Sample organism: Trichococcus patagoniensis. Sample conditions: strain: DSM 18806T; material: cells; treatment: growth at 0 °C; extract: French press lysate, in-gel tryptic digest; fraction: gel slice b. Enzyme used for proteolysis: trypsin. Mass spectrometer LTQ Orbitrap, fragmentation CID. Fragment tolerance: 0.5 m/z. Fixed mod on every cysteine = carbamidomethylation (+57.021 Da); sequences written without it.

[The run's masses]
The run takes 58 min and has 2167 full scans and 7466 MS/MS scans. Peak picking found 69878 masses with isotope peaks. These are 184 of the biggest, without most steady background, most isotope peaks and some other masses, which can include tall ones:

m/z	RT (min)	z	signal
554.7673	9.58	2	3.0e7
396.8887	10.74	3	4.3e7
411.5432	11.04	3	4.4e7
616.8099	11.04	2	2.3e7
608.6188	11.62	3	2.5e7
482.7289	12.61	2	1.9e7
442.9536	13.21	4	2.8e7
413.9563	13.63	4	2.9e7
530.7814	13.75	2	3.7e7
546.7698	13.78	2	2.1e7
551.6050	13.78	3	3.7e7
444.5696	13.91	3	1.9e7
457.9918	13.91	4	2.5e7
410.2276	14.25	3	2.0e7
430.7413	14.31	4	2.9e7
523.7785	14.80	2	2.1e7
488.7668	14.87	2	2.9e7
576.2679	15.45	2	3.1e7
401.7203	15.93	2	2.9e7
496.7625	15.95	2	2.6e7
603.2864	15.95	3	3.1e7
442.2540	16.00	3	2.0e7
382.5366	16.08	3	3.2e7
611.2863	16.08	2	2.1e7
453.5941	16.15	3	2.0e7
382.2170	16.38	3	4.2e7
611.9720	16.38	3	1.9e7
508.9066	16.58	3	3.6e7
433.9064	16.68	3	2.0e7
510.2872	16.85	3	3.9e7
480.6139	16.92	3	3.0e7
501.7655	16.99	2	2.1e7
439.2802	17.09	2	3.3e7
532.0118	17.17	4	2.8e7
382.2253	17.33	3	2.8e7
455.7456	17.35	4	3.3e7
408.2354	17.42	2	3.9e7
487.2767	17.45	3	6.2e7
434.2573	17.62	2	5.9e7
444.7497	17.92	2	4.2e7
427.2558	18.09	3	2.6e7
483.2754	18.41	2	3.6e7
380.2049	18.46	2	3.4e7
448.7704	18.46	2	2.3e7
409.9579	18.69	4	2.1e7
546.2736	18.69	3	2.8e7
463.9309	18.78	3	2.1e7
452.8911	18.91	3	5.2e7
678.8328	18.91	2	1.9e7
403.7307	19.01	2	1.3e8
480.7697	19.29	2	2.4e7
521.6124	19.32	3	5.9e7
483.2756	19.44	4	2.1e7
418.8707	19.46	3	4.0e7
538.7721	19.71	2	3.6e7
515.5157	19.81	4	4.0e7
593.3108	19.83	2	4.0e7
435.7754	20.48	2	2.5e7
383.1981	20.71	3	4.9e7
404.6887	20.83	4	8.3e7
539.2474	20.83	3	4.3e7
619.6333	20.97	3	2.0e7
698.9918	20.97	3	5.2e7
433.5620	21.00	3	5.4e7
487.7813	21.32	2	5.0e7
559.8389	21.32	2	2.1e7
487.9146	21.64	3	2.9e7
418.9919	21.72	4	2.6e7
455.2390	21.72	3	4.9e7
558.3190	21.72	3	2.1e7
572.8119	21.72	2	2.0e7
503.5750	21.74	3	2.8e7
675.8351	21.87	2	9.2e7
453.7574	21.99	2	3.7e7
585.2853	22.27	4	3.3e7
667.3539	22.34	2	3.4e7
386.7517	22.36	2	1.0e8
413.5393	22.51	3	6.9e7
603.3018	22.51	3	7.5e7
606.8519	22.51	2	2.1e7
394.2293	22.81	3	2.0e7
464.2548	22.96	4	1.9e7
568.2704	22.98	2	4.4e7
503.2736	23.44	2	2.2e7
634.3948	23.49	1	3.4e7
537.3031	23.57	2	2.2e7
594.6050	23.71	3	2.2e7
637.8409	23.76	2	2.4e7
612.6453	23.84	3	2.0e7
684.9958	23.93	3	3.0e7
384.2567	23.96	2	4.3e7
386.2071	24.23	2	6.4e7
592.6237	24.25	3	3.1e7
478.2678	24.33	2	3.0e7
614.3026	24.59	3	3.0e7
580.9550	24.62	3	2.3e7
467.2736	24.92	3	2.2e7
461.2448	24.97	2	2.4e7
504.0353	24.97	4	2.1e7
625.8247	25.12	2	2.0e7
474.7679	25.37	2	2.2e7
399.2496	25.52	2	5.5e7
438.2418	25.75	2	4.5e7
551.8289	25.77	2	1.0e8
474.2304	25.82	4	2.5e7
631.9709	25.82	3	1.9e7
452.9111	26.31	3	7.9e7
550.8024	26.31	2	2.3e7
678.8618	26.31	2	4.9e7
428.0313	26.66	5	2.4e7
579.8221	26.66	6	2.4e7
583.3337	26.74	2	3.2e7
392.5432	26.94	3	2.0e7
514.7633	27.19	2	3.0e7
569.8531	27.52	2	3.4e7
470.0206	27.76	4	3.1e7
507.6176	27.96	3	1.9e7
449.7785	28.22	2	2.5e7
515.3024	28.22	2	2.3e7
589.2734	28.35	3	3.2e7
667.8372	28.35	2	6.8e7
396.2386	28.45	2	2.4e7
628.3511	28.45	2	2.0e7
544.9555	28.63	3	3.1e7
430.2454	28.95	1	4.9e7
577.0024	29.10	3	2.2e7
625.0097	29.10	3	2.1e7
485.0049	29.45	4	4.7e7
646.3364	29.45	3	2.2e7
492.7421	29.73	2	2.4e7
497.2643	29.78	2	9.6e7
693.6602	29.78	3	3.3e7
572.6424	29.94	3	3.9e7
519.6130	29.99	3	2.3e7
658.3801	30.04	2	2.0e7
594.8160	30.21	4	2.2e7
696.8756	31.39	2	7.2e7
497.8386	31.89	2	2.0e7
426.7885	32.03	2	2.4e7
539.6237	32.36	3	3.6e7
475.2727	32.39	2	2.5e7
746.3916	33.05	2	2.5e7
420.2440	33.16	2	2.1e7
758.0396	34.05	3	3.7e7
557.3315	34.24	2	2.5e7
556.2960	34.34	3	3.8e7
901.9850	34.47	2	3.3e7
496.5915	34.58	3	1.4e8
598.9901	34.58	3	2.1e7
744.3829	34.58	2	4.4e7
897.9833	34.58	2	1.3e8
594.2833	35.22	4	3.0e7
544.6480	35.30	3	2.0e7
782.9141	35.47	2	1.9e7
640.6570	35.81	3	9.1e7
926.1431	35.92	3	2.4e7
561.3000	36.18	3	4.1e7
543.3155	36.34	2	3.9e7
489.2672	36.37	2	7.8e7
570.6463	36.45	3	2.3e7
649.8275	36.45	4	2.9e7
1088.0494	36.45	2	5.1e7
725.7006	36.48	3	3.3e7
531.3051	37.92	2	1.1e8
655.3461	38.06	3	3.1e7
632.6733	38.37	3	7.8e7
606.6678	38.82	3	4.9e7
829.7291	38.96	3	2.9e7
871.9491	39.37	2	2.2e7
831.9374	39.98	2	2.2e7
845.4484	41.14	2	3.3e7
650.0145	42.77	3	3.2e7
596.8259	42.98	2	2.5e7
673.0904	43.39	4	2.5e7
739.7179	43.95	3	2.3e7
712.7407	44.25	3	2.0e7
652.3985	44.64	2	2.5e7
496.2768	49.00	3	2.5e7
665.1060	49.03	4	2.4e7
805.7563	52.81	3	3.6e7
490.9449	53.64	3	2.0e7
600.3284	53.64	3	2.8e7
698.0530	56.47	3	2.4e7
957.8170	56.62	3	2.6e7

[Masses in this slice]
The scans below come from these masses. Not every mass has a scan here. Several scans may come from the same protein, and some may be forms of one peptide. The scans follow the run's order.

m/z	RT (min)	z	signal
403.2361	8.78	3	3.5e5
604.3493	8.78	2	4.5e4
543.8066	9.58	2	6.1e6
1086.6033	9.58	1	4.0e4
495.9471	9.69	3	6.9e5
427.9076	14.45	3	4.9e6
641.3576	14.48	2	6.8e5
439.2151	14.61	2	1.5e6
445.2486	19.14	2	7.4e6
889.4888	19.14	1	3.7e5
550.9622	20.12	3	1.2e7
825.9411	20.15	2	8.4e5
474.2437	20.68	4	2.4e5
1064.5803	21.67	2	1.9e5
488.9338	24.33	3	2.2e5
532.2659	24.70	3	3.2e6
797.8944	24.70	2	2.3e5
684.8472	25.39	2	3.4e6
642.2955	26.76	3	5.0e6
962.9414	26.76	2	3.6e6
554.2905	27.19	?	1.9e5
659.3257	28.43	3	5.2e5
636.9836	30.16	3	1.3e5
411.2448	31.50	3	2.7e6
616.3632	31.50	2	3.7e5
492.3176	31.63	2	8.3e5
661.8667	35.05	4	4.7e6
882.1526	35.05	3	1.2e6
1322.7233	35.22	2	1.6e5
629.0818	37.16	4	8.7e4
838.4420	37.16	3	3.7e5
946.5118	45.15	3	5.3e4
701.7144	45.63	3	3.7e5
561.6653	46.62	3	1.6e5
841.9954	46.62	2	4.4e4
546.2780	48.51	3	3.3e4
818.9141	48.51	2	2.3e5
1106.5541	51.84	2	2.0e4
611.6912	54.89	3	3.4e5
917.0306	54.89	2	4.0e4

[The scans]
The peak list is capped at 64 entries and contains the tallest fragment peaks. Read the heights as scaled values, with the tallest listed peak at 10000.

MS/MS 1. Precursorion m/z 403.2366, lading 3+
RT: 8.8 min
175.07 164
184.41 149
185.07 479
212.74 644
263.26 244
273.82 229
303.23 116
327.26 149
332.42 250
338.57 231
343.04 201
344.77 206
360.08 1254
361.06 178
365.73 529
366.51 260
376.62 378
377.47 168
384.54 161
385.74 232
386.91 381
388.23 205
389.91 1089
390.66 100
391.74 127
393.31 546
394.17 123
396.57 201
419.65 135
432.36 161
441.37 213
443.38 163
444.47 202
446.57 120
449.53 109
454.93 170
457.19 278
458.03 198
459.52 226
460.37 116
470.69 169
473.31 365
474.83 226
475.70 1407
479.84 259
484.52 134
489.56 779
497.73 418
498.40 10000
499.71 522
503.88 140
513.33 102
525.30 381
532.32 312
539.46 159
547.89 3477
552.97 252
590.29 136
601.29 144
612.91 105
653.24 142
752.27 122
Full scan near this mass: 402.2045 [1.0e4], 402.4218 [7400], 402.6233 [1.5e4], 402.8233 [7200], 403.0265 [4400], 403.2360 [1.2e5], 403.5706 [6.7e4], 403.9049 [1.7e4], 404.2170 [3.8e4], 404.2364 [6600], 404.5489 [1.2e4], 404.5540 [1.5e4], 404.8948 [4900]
Assigned peaks: 388.23 -> y3, 525.30 -> y4, 441.37 -> y7^2+, 498.40 -> y8^2+, 547.89 -> y9^2+, 185.07 -> a2
Peptide candidates:
#1 IVNEVKHVNR (near certain)

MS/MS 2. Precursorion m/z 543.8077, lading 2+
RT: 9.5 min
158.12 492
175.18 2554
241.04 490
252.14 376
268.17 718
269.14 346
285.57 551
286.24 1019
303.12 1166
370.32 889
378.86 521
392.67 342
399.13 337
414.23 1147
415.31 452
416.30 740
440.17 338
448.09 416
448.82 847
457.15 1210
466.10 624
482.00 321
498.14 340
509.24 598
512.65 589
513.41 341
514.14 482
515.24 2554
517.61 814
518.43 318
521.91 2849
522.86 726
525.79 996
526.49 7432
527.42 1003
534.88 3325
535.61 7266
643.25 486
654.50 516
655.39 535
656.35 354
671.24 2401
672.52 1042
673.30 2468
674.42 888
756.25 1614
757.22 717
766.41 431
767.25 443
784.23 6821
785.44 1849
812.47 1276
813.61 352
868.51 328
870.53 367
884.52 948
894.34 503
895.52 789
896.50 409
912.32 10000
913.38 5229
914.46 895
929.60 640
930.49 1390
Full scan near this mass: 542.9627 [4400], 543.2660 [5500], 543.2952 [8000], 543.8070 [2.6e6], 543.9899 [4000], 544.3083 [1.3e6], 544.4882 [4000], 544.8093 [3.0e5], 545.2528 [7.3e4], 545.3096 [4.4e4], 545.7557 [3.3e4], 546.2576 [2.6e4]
Assigned peaks: 175.18 -> y1, 303.12 -> y2, 416.30 -> y3, 673.30 -> y5, 930.49 -> y7, 414.23 -> b4, 671.24 -> b6, 784.23 -> b7, 912.32 -> b8, 158.12 -> y1-NH3, 399.13 -> y3-NH3, 655.39 -> y5-H2O, 812.47 -> y6-NH3, 766.41 -> b7-H2O, 894.34 -> b8-H2O, 515.24 -> y8^2+ or a5, 534.88 -> parent-H2O^2+, 535.61 -> parent-NH3^2+, 674.42 -> y5 iso1, 813.61 -> y6-NH3 iso1, 913.38 -> b8 iso1
Peptide candidates:
#1 GVTREQIQR (very likely)

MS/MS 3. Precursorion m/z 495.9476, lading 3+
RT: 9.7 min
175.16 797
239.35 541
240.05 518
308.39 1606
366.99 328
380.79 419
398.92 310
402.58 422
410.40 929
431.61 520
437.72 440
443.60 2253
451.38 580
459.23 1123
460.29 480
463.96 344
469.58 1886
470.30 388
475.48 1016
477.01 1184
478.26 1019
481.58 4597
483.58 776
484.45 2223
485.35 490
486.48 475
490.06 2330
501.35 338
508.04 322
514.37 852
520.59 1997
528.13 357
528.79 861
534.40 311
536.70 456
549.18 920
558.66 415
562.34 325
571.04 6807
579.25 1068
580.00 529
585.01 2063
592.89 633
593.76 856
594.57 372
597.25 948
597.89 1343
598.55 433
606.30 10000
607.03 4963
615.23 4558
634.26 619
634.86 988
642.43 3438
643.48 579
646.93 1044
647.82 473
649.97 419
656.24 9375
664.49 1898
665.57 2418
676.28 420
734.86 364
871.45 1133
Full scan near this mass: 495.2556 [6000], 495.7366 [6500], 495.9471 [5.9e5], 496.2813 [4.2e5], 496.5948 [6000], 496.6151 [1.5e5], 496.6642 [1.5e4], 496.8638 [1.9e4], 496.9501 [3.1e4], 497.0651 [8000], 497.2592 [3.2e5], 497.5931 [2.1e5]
Assigned peaks: 175.16 -> y1, 459.23 -> y4, 615.23 -> y5, 308.39 -> y5^2+, 528.79 -> y9^2+, 579.25 -> y10^2+, 410.40 -> y11^3+, 664.49 -> y12^2+, 443.60 -> y12^3+, 477.01 -> y13^3+, 871.45 -> b9, 514.37 -> b10^2+, 607.03 -> b12^2+, 656.24 -> b13^2+, 597.25 -> y5-H2O, 240.05 -> b3-H2O, 597.89 -> b12-H2O^2+, 490.06 -> parent-H2O^3+, 460.29 -> y4 iso1
Peptide candidates:
#1 GTVATGRVERGQVR (near certain)

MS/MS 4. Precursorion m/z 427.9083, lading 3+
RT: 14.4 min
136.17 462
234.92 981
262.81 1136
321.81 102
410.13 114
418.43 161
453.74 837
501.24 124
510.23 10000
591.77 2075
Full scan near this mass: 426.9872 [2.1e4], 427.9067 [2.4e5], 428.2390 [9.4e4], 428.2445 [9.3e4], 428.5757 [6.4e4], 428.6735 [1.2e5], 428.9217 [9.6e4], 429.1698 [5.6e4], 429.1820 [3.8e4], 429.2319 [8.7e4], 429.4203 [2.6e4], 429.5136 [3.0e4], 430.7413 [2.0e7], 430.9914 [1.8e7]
Assigned peaks: 453.74 -> y8^2+, 510.23 -> y9^2+, 591.77 -> y10^2+, 136.17 -> Imm-Y
Peptide candidates:
#1 VYITKVENTSK (very likely)

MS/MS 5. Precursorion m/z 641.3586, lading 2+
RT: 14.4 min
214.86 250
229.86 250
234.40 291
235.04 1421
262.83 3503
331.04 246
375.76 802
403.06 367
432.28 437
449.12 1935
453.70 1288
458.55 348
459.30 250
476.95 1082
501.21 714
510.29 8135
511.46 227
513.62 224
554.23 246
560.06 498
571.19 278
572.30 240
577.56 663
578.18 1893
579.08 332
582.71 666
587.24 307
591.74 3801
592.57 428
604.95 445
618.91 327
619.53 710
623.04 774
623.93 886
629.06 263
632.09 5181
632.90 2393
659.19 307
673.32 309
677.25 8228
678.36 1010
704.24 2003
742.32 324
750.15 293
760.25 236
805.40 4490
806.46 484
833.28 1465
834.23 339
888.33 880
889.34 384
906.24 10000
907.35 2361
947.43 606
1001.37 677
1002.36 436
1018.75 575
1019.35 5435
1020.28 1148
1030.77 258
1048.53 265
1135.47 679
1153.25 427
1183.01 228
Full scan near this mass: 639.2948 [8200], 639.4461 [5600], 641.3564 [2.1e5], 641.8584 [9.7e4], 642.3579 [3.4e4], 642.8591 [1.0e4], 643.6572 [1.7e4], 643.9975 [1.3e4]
Same neutral mass as scan 4, in a different charge state and at about the same time. Shared peaks include that scan's y8^2+, y9^2+ and y10^2+.
Assigned peaks: 578.18 -> y5, 677.25 -> y6, 805.40 -> y7, 403.06 -> y7^2+, 906.24 -> y8, 453.70 -> y8^2+, 1019.35 -> y9, 510.29 -> y9^2+, 591.74 -> y10^2+, 262.83 -> b2, 375.76 -> b3, 476.95 -> b4, 704.24 -> b6, 833.28 -> b7, 947.43 -> b8, 1048.53 -> b9, 1135.47 -> b10, 560.06 -> y5-H2O, 659.19 -> y6-H2O, 888.33 -> y8-H2O, 1001.37 -> y9-H2O, 587.24 -> b5-H2O, 235.04 -> a2, 449.12 -> y4 or a4, 632.09 -> parent-H2O^2+, 579.08 -> y5 iso1, 678.36 -> y6 iso1, 806.46 -> y7 iso1, 834.23 -> b7 iso1, 907.35 -> y8 iso1, 1020.28 -> y9 iso1
Peptide candidates:
#1 VYITKVENTSK (near certain)

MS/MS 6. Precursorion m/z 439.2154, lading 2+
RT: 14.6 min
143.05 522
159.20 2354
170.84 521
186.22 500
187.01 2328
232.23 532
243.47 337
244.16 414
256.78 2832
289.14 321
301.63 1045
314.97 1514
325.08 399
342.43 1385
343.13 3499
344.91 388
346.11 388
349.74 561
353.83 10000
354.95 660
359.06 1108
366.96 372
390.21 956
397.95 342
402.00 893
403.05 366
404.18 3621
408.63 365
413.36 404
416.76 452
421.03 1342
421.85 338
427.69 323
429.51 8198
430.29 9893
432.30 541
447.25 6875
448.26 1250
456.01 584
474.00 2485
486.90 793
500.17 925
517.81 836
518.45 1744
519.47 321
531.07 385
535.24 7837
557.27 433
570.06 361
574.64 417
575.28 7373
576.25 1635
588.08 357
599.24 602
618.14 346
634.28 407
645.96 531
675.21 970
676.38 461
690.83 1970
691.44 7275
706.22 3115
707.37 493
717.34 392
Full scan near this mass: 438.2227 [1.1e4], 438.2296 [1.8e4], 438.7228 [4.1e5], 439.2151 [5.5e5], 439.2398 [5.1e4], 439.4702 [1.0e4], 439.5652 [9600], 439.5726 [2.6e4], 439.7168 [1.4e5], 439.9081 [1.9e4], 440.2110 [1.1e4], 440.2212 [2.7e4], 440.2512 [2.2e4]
Assigned peaks: 232.23 -> y2, 404.18 -> y4, 535.24 -> y5, 634.28 -> y6, 691.44 -> y7, 187.01 -> b2, 244.16 -> b3, 343.13 -> b4, 474.00 -> b5, 531.07 -> b6, 325.08 -> b4-H2O, 159.20 -> a2, 675.21 -> a8, 430.29 -> parent-H2O^2+
Peptide candidates:
#1 SVGVMGDGR (near certain)

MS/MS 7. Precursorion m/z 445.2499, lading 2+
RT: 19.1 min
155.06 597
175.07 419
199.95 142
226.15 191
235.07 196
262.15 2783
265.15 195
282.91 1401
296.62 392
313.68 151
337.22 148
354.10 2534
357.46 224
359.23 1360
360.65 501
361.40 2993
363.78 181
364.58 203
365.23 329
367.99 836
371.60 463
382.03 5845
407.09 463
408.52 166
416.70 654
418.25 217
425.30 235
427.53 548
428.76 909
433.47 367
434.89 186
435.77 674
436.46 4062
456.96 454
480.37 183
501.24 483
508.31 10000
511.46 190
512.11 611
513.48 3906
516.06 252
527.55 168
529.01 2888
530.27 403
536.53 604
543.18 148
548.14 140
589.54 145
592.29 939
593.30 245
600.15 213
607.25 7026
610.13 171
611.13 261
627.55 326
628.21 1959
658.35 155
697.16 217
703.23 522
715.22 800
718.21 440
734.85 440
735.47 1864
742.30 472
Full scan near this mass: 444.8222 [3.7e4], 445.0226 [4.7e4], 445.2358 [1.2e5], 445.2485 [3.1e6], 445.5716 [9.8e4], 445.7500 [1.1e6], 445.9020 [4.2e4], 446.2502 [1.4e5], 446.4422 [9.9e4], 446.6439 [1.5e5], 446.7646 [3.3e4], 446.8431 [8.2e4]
Assigned peaks: 175.07 -> y1, 262.15 -> y2, 361.40 -> y3, 508.31 -> y4, 607.25 -> y5, 735.47 -> y6, 367.99 -> y6^2+, 155.06 -> b2, 282.91 -> b3, 382.03 -> b4, 529.01 -> b5, 628.21 -> b6, 715.22 -> b7, 718.21 -> y6-NH3, 359.23 -> y6-H2O^2+, 365.23 -> b4-NH3, 512.11 -> b5-NH3, 611.13 -> b6-NH3, 697.16 -> b7-H2O, 354.10 -> a4, 436.46 -> parent-H2O^2+
Peptide candidates:
#1 GPQVFVSR (near certain)

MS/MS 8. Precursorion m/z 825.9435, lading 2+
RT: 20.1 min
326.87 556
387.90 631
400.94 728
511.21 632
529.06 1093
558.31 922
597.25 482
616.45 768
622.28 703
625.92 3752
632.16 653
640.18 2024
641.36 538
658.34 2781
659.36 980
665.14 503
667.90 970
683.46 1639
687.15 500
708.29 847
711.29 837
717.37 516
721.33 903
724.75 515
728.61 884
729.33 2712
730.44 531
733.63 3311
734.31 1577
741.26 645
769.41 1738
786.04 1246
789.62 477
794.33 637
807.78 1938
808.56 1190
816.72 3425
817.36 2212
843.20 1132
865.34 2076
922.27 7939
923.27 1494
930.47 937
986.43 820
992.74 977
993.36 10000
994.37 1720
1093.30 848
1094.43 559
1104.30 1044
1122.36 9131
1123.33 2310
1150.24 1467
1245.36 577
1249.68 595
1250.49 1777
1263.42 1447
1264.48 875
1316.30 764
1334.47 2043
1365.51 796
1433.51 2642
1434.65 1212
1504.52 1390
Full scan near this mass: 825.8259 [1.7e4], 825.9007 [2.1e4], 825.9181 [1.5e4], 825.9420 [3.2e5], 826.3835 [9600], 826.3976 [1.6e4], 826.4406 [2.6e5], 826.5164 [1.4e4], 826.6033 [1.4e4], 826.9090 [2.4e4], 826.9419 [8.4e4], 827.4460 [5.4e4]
Assigned peaks: 558.31 -> y6, 721.33 -> y7, 865.34 -> y9, 922.27 -> y10, 993.36 -> y11, 1122.36 -> y12, 1250.49 -> y13, 625.92 -> y13^2+, 1365.51 -> y14, 683.46 -> y14^2+, 733.63 -> y15^2+, 769.41 -> y16^2+, 400.94 -> b4, 529.06 -> b5, 729.33 -> b7, 843.20 -> b9, 1093.30 -> b11, 1150.24 -> b12, 1263.42 -> b13, 632.16 -> b13^2+, 1334.47 -> b14, 1433.51 -> b15, 717.37 -> b15^2+, 1504.52 -> b16, 1104.30 -> y12-H2O, 724.75 -> y15-H2O^2+, 511.21 -> b5-H2O, 640.18 -> b6-H2O, 711.29 -> b7-H2O, 1245.36 -> b13-H2O, 816.72 -> parent-H2O^2+, 641.36 -> b6-H2O iso1, 730.44 -> b7 iso1, 923.27 -> y10 iso1, 994.37 -> y11 iso1, 1094.43 -> b11 iso1, 1123.33 -> y12 iso1, 1264.48 -> b13 iso1, 1434.65 -> b15 iso1
Peptide candidates:
#1 LATDKEAGGSYGIAVAK (near certain)

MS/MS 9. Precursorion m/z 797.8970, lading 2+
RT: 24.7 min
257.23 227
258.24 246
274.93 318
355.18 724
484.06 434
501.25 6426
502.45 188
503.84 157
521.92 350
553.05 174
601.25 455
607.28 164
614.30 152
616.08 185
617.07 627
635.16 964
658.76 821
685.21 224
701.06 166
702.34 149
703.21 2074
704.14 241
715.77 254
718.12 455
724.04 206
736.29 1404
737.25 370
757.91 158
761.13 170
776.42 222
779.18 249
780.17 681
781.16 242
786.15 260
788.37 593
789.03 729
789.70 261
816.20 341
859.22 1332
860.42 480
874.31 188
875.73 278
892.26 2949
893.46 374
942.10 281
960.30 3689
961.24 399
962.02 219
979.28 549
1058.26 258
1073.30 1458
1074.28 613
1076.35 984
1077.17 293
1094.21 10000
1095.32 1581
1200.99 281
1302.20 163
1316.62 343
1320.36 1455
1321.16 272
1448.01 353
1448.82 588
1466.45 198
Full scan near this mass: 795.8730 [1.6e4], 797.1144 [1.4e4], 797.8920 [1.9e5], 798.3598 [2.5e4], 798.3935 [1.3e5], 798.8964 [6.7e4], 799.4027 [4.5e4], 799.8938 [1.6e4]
Assigned peaks: 274.93 -> y2, 501.25 -> y4, 616.08 -> y5, 703.21 -> y6, 859.22 -> y8, 960.30 -> y9, 1073.30 -> y10, 601.25 -> y11^2+, 1316.62 -> y12, 658.76 -> y12^2+, 521.92 -> b4, 635.16 -> b5, 736.29 -> b6, 892.26 -> b8, 979.28 -> b9, 1094.21 -> b10, 1320.36 -> b12, 484.06 -> y4-NH3, 685.21 -> y6-H2O, 617.07 -> b5-H2O, 718.12 -> b6-H2O, 874.31 -> b8-H2O, 1076.35 -> b10-H2O, 502.45 -> y4 iso1, 704.14 -> y6 iso1, 737.25 -> b6 iso1, 860.42 -> y8 iso1, 1074.28 -> y10 iso1, 1077.17 -> b10-H2O iso1, 1095.32 -> b10 iso1
Peptide candidates:
#1 FMDKLTGVSDPEQK (near certain)

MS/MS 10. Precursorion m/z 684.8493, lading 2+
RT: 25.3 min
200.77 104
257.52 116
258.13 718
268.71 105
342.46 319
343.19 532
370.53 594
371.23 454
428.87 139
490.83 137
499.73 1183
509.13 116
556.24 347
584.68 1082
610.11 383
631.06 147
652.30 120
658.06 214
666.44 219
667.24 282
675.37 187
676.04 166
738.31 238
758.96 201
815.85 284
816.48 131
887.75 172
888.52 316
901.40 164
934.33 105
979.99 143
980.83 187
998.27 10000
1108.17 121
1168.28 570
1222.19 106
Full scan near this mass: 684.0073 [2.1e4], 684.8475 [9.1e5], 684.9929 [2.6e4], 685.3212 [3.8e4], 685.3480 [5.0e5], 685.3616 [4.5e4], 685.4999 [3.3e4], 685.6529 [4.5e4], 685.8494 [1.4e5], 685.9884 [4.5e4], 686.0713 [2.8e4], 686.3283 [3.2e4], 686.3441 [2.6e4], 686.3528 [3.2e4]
Assigned peaks: 610.11 -> y5, 738.31 -> y6, 998.27 -> y8, 499.73 -> y8^2+, 556.24 -> y9^2+, 1168.28 -> y10, 584.68 -> y10^2+, 258.13 -> b3, 371.23 -> b4, 343.19 -> a4
Peptide candidates:
#1 SLGLPYQTTM[Oxidation]NK (near certain)

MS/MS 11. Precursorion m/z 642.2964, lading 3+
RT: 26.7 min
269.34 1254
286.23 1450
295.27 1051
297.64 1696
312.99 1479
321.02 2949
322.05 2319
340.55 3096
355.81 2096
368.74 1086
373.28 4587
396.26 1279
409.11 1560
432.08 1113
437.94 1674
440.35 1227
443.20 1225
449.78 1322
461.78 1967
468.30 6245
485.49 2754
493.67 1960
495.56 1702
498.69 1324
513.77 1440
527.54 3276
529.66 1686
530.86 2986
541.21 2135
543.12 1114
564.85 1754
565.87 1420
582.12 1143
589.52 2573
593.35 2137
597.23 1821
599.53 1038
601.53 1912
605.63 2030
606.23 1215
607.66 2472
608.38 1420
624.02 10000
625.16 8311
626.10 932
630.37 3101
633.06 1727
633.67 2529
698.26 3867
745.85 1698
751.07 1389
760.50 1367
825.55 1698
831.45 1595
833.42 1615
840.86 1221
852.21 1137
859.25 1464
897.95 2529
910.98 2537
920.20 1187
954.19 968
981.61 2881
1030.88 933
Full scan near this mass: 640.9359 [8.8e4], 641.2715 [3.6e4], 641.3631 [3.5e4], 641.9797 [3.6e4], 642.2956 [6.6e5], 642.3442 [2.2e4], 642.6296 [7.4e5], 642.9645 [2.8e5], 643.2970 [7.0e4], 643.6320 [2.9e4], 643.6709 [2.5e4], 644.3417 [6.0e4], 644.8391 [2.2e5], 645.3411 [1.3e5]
Assigned peaks: 825.55 -> y15^2+, 698.26 -> b14^2+
Peptide candidates:
#1 GFAEASNYAAIDNAPEER (very likely)

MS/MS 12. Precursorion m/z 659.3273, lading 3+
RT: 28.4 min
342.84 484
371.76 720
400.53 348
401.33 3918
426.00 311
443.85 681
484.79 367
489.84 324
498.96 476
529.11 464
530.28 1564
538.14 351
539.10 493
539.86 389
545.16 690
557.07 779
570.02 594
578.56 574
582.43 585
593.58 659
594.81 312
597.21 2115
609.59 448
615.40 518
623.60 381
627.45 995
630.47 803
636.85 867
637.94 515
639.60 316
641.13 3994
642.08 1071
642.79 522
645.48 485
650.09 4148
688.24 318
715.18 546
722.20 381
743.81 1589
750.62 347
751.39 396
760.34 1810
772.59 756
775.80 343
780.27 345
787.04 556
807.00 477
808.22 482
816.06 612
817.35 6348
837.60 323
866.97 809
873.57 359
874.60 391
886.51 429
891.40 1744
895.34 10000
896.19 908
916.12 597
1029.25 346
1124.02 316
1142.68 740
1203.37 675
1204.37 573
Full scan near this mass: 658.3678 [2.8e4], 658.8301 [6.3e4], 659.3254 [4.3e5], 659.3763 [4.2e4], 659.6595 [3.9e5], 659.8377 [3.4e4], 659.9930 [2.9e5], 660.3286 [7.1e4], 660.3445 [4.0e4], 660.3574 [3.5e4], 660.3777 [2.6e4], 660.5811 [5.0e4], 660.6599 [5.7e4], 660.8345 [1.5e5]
Assigned peaks: 743.81 -> y13^2+, 817.35 -> y14^2+, 866.97 -> y15^2+, 895.34 -> y16^2+, 630.47 -> y17^3+, 530.28 -> b6-NH3
Peptide candidates:
#1 SVGVM[Oxidation]GDGRTYDYTIGIR (very likely)

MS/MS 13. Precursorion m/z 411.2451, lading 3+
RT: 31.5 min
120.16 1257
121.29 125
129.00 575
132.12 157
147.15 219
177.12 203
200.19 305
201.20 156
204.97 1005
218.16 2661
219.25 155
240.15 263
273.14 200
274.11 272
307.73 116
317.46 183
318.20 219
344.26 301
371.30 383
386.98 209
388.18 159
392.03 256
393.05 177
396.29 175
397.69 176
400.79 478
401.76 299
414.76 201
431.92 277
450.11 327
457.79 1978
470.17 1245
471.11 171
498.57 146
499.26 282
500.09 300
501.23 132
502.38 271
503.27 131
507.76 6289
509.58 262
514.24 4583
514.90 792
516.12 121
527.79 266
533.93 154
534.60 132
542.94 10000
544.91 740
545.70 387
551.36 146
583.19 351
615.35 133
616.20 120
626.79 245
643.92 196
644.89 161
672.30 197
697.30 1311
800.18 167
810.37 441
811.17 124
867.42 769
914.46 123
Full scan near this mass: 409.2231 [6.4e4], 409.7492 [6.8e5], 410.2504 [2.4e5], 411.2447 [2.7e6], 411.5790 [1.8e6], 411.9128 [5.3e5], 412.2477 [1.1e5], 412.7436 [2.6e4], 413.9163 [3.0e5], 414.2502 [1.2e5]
Assigned peaks: 218.16 -> y2, 344.26 -> y6^2+, 457.79 -> y8^2+, 514.24 -> y9^2+, 204.97 -> b2, 273.14 -> b5^2+, 450.11 -> b8^2+, 507.76 -> b9^2+, 129.00 -> y1-H2O, 542.94 -> y10^2+ or b10^2+
Peptide candidates:
#1 FGLNIVRVDAK (near certain)

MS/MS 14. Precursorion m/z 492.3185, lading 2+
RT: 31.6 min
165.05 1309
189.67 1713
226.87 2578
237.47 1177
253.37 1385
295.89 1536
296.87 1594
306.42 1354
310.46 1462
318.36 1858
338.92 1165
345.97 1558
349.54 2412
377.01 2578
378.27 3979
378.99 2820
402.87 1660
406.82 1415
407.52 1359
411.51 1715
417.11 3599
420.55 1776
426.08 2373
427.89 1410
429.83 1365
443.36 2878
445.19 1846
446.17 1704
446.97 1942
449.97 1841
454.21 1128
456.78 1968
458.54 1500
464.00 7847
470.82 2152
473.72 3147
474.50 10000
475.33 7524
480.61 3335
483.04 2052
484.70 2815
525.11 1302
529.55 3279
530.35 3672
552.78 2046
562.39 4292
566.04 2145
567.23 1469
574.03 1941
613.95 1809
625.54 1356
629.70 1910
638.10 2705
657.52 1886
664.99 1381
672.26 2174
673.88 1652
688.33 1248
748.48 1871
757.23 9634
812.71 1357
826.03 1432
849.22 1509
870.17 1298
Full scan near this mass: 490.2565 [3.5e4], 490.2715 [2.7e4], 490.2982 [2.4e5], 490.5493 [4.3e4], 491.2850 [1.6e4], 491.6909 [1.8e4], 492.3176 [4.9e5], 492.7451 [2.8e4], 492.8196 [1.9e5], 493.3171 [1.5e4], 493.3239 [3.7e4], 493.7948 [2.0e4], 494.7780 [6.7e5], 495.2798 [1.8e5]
Assigned peaks: 345.97 -> y3, 417.11 -> y4, 530.35 -> y5, 757.23 -> y7, 870.17 -> y8, 226.87 -> b2, 454.21 -> b4, 638.10 -> b6, 483.04 -> parent-H2O^2+
Peptide candidates:
#1 ILNILAAQK (very likely)

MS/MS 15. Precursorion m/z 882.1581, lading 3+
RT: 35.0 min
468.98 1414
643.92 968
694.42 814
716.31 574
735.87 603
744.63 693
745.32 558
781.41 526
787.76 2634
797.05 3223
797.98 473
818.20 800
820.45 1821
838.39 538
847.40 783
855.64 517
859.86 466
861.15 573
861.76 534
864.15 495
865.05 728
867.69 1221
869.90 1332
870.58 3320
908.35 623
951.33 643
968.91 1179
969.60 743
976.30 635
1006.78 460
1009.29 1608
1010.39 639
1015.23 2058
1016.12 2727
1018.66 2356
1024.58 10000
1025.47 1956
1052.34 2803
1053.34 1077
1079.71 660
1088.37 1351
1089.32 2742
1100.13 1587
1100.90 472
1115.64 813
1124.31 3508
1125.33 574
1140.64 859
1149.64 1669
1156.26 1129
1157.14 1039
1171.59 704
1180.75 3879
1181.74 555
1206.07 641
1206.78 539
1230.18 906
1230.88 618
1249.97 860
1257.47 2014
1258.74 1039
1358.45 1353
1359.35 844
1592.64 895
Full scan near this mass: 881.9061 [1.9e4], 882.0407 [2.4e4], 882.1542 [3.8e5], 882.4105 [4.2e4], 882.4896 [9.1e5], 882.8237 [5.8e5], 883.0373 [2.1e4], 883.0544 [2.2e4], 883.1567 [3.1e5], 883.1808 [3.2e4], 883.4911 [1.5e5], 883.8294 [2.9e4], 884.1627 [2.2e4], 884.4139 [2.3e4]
Assigned peaks: 908.35 -> y8, 1009.29 -> y9, 1156.26 -> y10, 1257.47 -> y11, 1358.45 -> y12, 1592.64 -> y14, 797.05 -> y14^2+, 847.40 -> y15^2+, 976.30 -> y18^2+, 1024.58 -> y19^2+, 1088.37 -> y20^2+, 1124.31 -> y21^2+, 1180.75 -> y22^2+, 1230.18 -> y23^2+, 820.45 -> y23^3+, 468.98 -> b5, 951.33 -> b10, 1052.34 -> b11, 643.92 -> b13^2+, 694.42 -> b14^2+, 744.63 -> b15^2+, 818.20 -> b16^2+, 968.91 -> b19^2+, 1018.66 -> b20^2+, 1100.13 -> b21^2+, 1149.64 -> b22^2+, 1206.07 -> b23^2+, 1249.97 -> b24^2+, 1171.59 -> y22-H2O^2+, 735.87 -> b15-H2O^2+, 859.86 -> b17-H2O^2+, 1010.39 -> y9 iso1, 1053.34 -> b11 iso1, 1157.14 -> y10 iso1, 1359.35 -> y12 iso1
Peptide candidates:
#1 GQVLAKPGSITPHTTFTAEVYVLSK (near certain)

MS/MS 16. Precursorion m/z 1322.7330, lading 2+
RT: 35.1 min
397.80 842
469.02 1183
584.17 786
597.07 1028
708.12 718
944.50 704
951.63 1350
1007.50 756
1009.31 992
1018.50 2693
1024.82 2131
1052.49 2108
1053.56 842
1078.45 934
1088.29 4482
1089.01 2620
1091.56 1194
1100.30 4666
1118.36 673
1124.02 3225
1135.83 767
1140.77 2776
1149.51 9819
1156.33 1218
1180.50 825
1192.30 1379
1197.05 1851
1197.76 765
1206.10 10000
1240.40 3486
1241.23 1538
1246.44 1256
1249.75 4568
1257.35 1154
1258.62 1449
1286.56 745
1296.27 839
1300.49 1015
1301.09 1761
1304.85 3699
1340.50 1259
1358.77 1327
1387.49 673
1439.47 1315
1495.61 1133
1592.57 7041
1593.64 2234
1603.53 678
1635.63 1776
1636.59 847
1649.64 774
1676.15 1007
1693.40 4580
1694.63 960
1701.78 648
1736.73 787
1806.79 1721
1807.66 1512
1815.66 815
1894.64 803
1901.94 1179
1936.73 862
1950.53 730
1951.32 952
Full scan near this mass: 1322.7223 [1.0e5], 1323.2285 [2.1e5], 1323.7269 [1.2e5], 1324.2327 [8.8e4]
The same neutral mass as scan 15, at another charge and at about the same time. Shared peaks include that scan's y9, y10, y11, y12, y14, y20^2+, y21^2+ and y22^2+.
Assigned peaks: 708.12 -> y6, 1009.31 -> y9, 1156.33 -> y10, 1257.35 -> y11, 1358.77 -> y12, 1495.61 -> y13, 1592.57 -> y14, 1693.40 -> y15, 1806.79 -> y16, 1088.29 -> y20^2+, 1124.02 -> y21^2+, 1180.50 -> y22^2+, 469.02 -> b5, 597.07 -> b6, 1052.49 -> b11, 1149.51 -> b12, 1286.56 -> b13, 1387.49 -> b14, 1635.63 -> b16, 1736.73 -> b17, 1936.73 -> b19, 1018.50 -> b20^2+, 1100.30 -> b21^2+, 1206.10 -> b23^2+, 1249.75 -> b24^2+, 1340.50 -> y12-H2O, 1258.62 -> a13, 1240.40 -> y11-NH3 or b24-H2O^2+, 1053.56 -> b11 iso1, 1593.64 -> y14 iso1, 1636.59 -> b16 iso1
Peptide candidates:
#1 GQVLAKPGSITPHTTFTAEVYVLSK (near certain)

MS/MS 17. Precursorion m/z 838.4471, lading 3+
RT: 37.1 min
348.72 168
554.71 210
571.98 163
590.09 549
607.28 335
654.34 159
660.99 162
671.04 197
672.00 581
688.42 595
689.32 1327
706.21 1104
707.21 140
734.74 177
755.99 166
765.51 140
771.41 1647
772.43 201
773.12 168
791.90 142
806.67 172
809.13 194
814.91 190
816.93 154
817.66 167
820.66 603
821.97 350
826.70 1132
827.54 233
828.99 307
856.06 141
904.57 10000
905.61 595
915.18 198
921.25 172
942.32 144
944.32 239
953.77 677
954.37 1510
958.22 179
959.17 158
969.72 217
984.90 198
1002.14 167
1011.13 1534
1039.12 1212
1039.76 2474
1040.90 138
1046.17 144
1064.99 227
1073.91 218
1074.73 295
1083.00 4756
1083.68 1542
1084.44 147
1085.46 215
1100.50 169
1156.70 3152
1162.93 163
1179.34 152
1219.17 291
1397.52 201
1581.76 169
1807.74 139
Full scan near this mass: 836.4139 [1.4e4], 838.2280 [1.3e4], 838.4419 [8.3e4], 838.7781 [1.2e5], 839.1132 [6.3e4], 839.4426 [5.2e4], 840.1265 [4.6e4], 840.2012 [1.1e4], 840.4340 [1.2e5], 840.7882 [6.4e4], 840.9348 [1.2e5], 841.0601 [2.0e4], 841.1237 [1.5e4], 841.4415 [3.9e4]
Assigned peaks: 1085.46 -> y9, 1397.52 -> y12, 904.57 -> y16^2+, 954.37 -> y17^2+, 1011.13 -> y18^2+, 1039.76 -> y19^2+, 1083.00 -> y20^2+, 1156.70 -> y21^2+, 771.41 -> y21^3+, 607.28 -> b6, 706.21 -> b7, 828.99 -> b16^2+, 1064.99 -> b20^2+, 590.09 -> b6-NH3, 688.42 -> b7-H2O, 689.32 -> b7-NH3, 707.21 -> b7 iso1
Peptide candidates:
#1 SNFSGNVPEAIAIQDIKTENLPR (near certain)

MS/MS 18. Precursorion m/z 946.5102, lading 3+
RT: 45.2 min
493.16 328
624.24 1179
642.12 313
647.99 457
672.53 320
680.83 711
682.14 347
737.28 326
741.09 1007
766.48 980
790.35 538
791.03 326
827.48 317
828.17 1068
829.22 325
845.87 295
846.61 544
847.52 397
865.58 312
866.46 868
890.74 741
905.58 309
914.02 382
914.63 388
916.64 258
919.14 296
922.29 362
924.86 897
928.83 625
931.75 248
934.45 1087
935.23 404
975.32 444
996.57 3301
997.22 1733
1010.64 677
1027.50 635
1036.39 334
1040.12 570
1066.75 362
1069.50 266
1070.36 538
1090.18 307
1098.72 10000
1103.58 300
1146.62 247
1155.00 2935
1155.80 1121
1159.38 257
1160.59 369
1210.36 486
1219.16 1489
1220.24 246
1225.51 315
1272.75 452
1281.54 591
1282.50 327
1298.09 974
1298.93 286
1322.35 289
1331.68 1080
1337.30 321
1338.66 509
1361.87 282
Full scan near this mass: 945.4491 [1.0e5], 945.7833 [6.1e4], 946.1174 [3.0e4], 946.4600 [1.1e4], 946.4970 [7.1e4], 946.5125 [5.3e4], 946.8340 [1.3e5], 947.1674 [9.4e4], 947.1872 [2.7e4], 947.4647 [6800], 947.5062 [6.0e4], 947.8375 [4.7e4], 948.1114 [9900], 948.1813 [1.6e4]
Assigned peaks: 766.48 -> y8, 1010.64 -> y10, 741.09 -> y13^2+, 890.74 -> y16^2+, 996.57 -> y18^2+, 1070.36 -> y19^2+, 1098.72 -> y20^2+, 1155.00 -> y21^2+, 1219.16 -> y22^2+, 1298.09 -> y24^2+, 914.63 -> b16^2+, 624.24 -> b6-H2O
Peptide candidates:
#1 ELGTQLGM[Oxidation]PDSIVWRQPFPGPGLGIR (very likely)

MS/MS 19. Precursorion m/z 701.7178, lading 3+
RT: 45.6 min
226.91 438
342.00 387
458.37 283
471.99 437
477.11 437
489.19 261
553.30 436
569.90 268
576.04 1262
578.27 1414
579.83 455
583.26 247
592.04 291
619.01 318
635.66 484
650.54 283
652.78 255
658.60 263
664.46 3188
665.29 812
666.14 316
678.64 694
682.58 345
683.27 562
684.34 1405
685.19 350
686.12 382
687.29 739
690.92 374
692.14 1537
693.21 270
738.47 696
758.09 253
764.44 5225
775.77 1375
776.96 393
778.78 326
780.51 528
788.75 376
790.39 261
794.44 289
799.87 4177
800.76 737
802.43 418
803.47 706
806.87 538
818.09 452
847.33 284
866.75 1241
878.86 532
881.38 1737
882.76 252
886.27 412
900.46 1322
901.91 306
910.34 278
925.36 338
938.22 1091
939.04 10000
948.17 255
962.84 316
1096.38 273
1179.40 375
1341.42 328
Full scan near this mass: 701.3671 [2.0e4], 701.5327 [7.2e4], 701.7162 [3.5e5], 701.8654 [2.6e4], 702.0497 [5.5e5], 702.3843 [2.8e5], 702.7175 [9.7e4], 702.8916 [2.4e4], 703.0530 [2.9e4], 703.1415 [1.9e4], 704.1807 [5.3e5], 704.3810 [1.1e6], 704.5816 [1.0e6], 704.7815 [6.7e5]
Assigned peaks: 578.27 -> y11^2+, 664.46 -> y13^2+, 764.44 -> y15^2+, 799.87 -> y16^2+, 881.38 -> y17^2+, 939.04 -> y18^2+, 576.04 -> b5, 684.34 -> y6-NH3, 687.29 -> b6-H2O, 685.19 -> y6-NH3 iso1
Peptide candidates:
#1 LLDYAEAGDNVGALLRGVTR (very likely)

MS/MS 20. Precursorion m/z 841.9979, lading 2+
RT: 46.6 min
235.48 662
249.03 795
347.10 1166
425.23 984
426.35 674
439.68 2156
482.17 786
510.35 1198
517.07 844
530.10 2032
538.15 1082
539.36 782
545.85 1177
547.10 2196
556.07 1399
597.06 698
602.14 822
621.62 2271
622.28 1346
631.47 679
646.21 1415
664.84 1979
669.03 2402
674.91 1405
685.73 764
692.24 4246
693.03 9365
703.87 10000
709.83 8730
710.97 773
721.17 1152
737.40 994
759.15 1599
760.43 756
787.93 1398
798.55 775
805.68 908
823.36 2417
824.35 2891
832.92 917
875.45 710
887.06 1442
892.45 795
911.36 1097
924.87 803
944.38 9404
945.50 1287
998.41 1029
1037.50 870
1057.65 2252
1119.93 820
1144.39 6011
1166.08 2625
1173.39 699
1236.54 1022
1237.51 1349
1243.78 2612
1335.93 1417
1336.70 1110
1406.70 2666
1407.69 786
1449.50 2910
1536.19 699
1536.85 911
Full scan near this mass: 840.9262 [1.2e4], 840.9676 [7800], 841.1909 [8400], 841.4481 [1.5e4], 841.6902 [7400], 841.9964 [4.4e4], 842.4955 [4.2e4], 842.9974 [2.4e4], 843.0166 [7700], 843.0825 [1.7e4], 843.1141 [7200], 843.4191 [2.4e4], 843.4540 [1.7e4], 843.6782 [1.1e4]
Assigned peaks: 347.10 -> y3, 517.07 -> y5, 646.21 -> y6, 759.15 -> y7, 944.38 -> y9, 1057.65 -> y10, 1144.39 -> y11, 1243.78 -> y12, 622.28 -> y12^2+, 1406.70 -> y13, 703.87 -> y13^2+, 760.43 -> y14^2+, 1037.50 -> b9, 1237.51 -> b11, 1449.50 -> b13, 1536.85 -> b14, 721.17 -> b6-H2O, 249.03 -> a2, 832.92 -> parent-H2O^2+, 945.50 -> y9 iso1, 1407.69 -> y13 iso1
Peptide candidates:
#1 YIYVSLGKIEAVLSK (near certain)

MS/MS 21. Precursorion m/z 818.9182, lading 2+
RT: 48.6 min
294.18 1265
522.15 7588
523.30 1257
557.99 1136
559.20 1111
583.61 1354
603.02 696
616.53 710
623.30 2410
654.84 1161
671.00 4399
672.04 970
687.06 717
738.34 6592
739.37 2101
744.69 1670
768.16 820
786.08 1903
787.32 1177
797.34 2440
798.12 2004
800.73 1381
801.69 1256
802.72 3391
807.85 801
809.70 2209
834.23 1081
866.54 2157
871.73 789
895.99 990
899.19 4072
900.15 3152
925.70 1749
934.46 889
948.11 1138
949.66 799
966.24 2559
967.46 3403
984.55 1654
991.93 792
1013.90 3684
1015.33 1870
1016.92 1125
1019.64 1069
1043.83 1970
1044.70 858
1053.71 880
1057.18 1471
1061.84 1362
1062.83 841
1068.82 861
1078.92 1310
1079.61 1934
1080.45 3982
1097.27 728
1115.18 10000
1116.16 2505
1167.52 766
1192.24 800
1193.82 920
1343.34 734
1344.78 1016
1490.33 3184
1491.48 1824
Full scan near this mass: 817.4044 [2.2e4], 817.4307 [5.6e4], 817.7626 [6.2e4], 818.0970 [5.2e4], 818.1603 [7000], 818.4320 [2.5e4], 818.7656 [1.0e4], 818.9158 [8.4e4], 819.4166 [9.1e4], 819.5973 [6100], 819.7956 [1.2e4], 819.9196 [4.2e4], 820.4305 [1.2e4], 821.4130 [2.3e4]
Assigned peaks: 294.18 -> y2, 522.15 -> y4, 623.30 -> y5, 738.34 -> y6, 966.24 -> y8, 1192.24 -> y10, 557.99 -> b5, 671.00 -> b6, 786.08 -> b7, 899.19 -> b8, 1115.18 -> b10, 1343.34 -> b12, 1490.33 -> b13, 834.23 -> y7-NH3, 768.16 -> b7-H2O, 1097.27 -> b10-H2O, 809.70 -> parent-H2O^2+, 523.30 -> y4 iso1, 672.04 -> b6 iso1, 739.37 -> y6 iso1, 1116.16 -> b10 iso1, 1491.48 -> b13 iso1
Peptide candidates:
#1 SDIEILDLDTPMFK (near certain)

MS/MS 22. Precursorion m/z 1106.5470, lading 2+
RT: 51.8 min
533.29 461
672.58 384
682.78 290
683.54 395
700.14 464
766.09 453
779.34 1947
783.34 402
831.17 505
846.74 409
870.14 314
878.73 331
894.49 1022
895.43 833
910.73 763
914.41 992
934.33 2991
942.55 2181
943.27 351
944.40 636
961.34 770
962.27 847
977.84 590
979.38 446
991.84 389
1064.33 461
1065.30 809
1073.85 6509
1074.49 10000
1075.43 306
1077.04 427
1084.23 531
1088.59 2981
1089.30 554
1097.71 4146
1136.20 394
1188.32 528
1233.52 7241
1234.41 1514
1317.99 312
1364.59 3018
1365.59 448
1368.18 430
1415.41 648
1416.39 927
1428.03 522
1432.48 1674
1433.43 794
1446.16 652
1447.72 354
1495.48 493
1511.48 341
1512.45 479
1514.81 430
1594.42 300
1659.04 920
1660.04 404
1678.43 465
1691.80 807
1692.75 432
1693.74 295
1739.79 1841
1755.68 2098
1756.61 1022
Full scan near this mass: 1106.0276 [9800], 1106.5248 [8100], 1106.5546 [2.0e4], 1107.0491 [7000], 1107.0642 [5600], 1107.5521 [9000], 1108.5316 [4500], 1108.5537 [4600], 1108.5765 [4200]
Assigned peaks: 533.29 -> y5, 779.34 -> y7, 894.49 -> y8, 1233.52 -> y11, 1364.59 -> y12, 682.78 -> y12^2+, 1739.79 -> y15, 934.33 -> y16^2+, 991.84 -> y17^2+, 979.38 -> b8, 700.14 -> b6-NH3, 961.34 -> b8-H2O, 962.27 -> b8-NH3, 1416.39 -> b12-NH3, 1097.71 -> parent-H2O^2+, 1234.41 -> y11 iso1, 1365.59 -> y12 iso1
Peptide candidates:
#1 QTDKPFMMPIEDVFSITGR (near certain)

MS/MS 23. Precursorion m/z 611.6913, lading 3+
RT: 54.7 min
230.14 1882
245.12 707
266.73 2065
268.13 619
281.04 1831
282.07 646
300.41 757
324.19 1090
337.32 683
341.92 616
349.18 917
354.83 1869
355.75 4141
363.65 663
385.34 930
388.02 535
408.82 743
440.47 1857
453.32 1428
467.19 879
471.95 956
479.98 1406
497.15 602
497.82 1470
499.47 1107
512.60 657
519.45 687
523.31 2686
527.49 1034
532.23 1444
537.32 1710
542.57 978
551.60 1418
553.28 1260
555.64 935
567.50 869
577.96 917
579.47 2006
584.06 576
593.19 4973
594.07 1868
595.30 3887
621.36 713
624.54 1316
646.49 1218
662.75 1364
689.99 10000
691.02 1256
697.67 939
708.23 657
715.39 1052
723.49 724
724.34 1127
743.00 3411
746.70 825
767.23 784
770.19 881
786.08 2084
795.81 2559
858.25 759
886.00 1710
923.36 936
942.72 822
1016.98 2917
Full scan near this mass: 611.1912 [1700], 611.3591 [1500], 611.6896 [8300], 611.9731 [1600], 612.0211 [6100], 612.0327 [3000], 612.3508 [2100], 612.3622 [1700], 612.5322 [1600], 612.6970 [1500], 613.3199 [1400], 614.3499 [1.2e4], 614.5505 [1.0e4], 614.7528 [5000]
Assigned peaks: 537.32 -> y4, 624.54 -> y5, 723.49 -> y6, 646.49 -> y12^2+, 689.99 -> y13^2+, 746.70 -> y14^2+, 499.47 -> b10^2+, 519.45 -> y4-H2O, 324.19 -> b3-H2O, 595.30 -> b6-H2O
Peptide candidates:
#1 EIVISALEAALVSAYKR (very likely)

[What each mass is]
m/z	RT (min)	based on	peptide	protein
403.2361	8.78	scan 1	IVNEVKHVNR	guaA
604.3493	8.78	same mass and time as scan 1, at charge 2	IVNEVKHVNR	guaA
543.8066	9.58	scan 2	GVTREQIQR	tuf
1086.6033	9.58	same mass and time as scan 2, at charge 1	GVTREQIQR	tuf
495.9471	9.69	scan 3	GTVATGRVERGQVR	tuf
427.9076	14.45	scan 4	VYITKVENTSK	nusA
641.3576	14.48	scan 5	VYITKVENTSK	nusA
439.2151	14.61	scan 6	SVGVMGDGR	guaA
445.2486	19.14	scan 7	GPQVFVSR	nusA
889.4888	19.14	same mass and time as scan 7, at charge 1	GPQVFVSR	nusA
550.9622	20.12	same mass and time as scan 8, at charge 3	LATDKEAGGSYGIAVAK	Amino acid ABC transporter substrate-binding protein (PAAT family) /amino acid ABC transporter membrane protein (PAAT family) (A0A2T5IBW2)
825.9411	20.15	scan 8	LATDKEAGGSYGIAVAK	Amino acid ABC transporter substrate-binding protein (PAAT family) /amino acid ABC transporter membrane protein (PAAT family) (A0A2T5IBW2)
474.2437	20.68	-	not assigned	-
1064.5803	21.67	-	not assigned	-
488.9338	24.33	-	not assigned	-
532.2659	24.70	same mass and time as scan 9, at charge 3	FMDKLTGVSDPEQK	guaA
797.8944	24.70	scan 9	FMDKLTGVSDPEQK	guaA
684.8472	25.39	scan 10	SLGLPYQTTM[Oxidation]NK	Amino acid ABC transporter substrate-binding protein (PAAT family) /amino acid ABC transporter membrane protein (PAAT family) (A0A2T5IBW2)
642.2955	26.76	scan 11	GFAEASNYAAIDNAPEER	tuf
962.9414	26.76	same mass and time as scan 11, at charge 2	GFAEASNYAAIDNAPEER	tuf
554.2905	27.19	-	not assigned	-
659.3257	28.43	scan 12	SVGVM[Oxidation]GDGRTYDYTIGIR	guaA
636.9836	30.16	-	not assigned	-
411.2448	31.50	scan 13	FGLNIVRVDAK	guaA
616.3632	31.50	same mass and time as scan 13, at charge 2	FGLNIVRVDAK	guaA
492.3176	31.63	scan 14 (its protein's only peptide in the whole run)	ILNILAAQK	Putative Zn-dependent peptidase (A0A2T5ILG3) (rests on one peptide)
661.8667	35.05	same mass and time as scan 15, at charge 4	GQVLAKPGSITPHTTFTAEVYVLSK	tuf
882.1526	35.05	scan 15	GQVLAKPGSITPHTTFTAEVYVLSK	tuf
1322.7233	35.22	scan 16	GQVLAKPGSITPHTTFTAEVYVLSK	tuf
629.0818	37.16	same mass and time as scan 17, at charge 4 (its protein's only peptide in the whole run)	SNFSGNVPEAIAIQDIKTENLPR	radA (rests on one peptide)
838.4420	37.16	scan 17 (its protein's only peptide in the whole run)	SNFSGNVPEAIAIQDIKTENLPR	radA (rests on one peptide)
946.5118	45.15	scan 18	ELGTQLGM[Oxidation]PDSIVWRQPFPGPGLGIR	guaA
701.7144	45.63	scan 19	LLDYAEAGDNVGALLRGVTR	tuf
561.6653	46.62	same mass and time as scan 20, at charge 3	YIYVSLGKIEAVLSK	nusA
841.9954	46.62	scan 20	YIYVSLGKIEAVLSK	nusA
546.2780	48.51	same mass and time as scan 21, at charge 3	SDIEILDLDTPMFK	guaA
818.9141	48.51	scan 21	SDIEILDLDTPMFK	guaA
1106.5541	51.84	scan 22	QTDKPFMMPIEDVFSITGR	tuf
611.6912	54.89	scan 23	EIVISALEAALVSAYKR	nusA
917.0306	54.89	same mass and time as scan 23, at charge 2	EIVISALEAALVSAYKR	nusA

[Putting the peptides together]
- Scans 1, 6, 9, 12, 13, 18 and 21: 7 peptides of GMP synthase [glutamine-hydrolyzing] (guaA, A0A2T5IMV0). These scans cover residues 113-126, 276-286, 289-302, 378-403, 448-465 and 492-501 of its 517 residues.
- Scans 2, 3, 11, 15, 16, 19 and 22: 6 peptides of Elongation factor Tu (tuf, A0A2T5IP87). These scans cover residues 40-57, 206-238 and 266-315 of its 395 residues.
- Scans 4, 5, 7, 20 and 23: 4 peptides of Transcription termination/antitermination protein NusA (nusA, A0A2T5IK92). These scans cover residues 21-37, 149-163 and 180-198 of its 433 residues.
- Scans 8 and 10: 2 peptides of Amino acid ABC transporter substrate-binding protein (PAAT family) /amino acid ABC transporter membrane protein (PAAT family) (C8U37_12315, A0A2T5IBW2). These scans cover residues 445-461 and 624-635 of its 717 residues.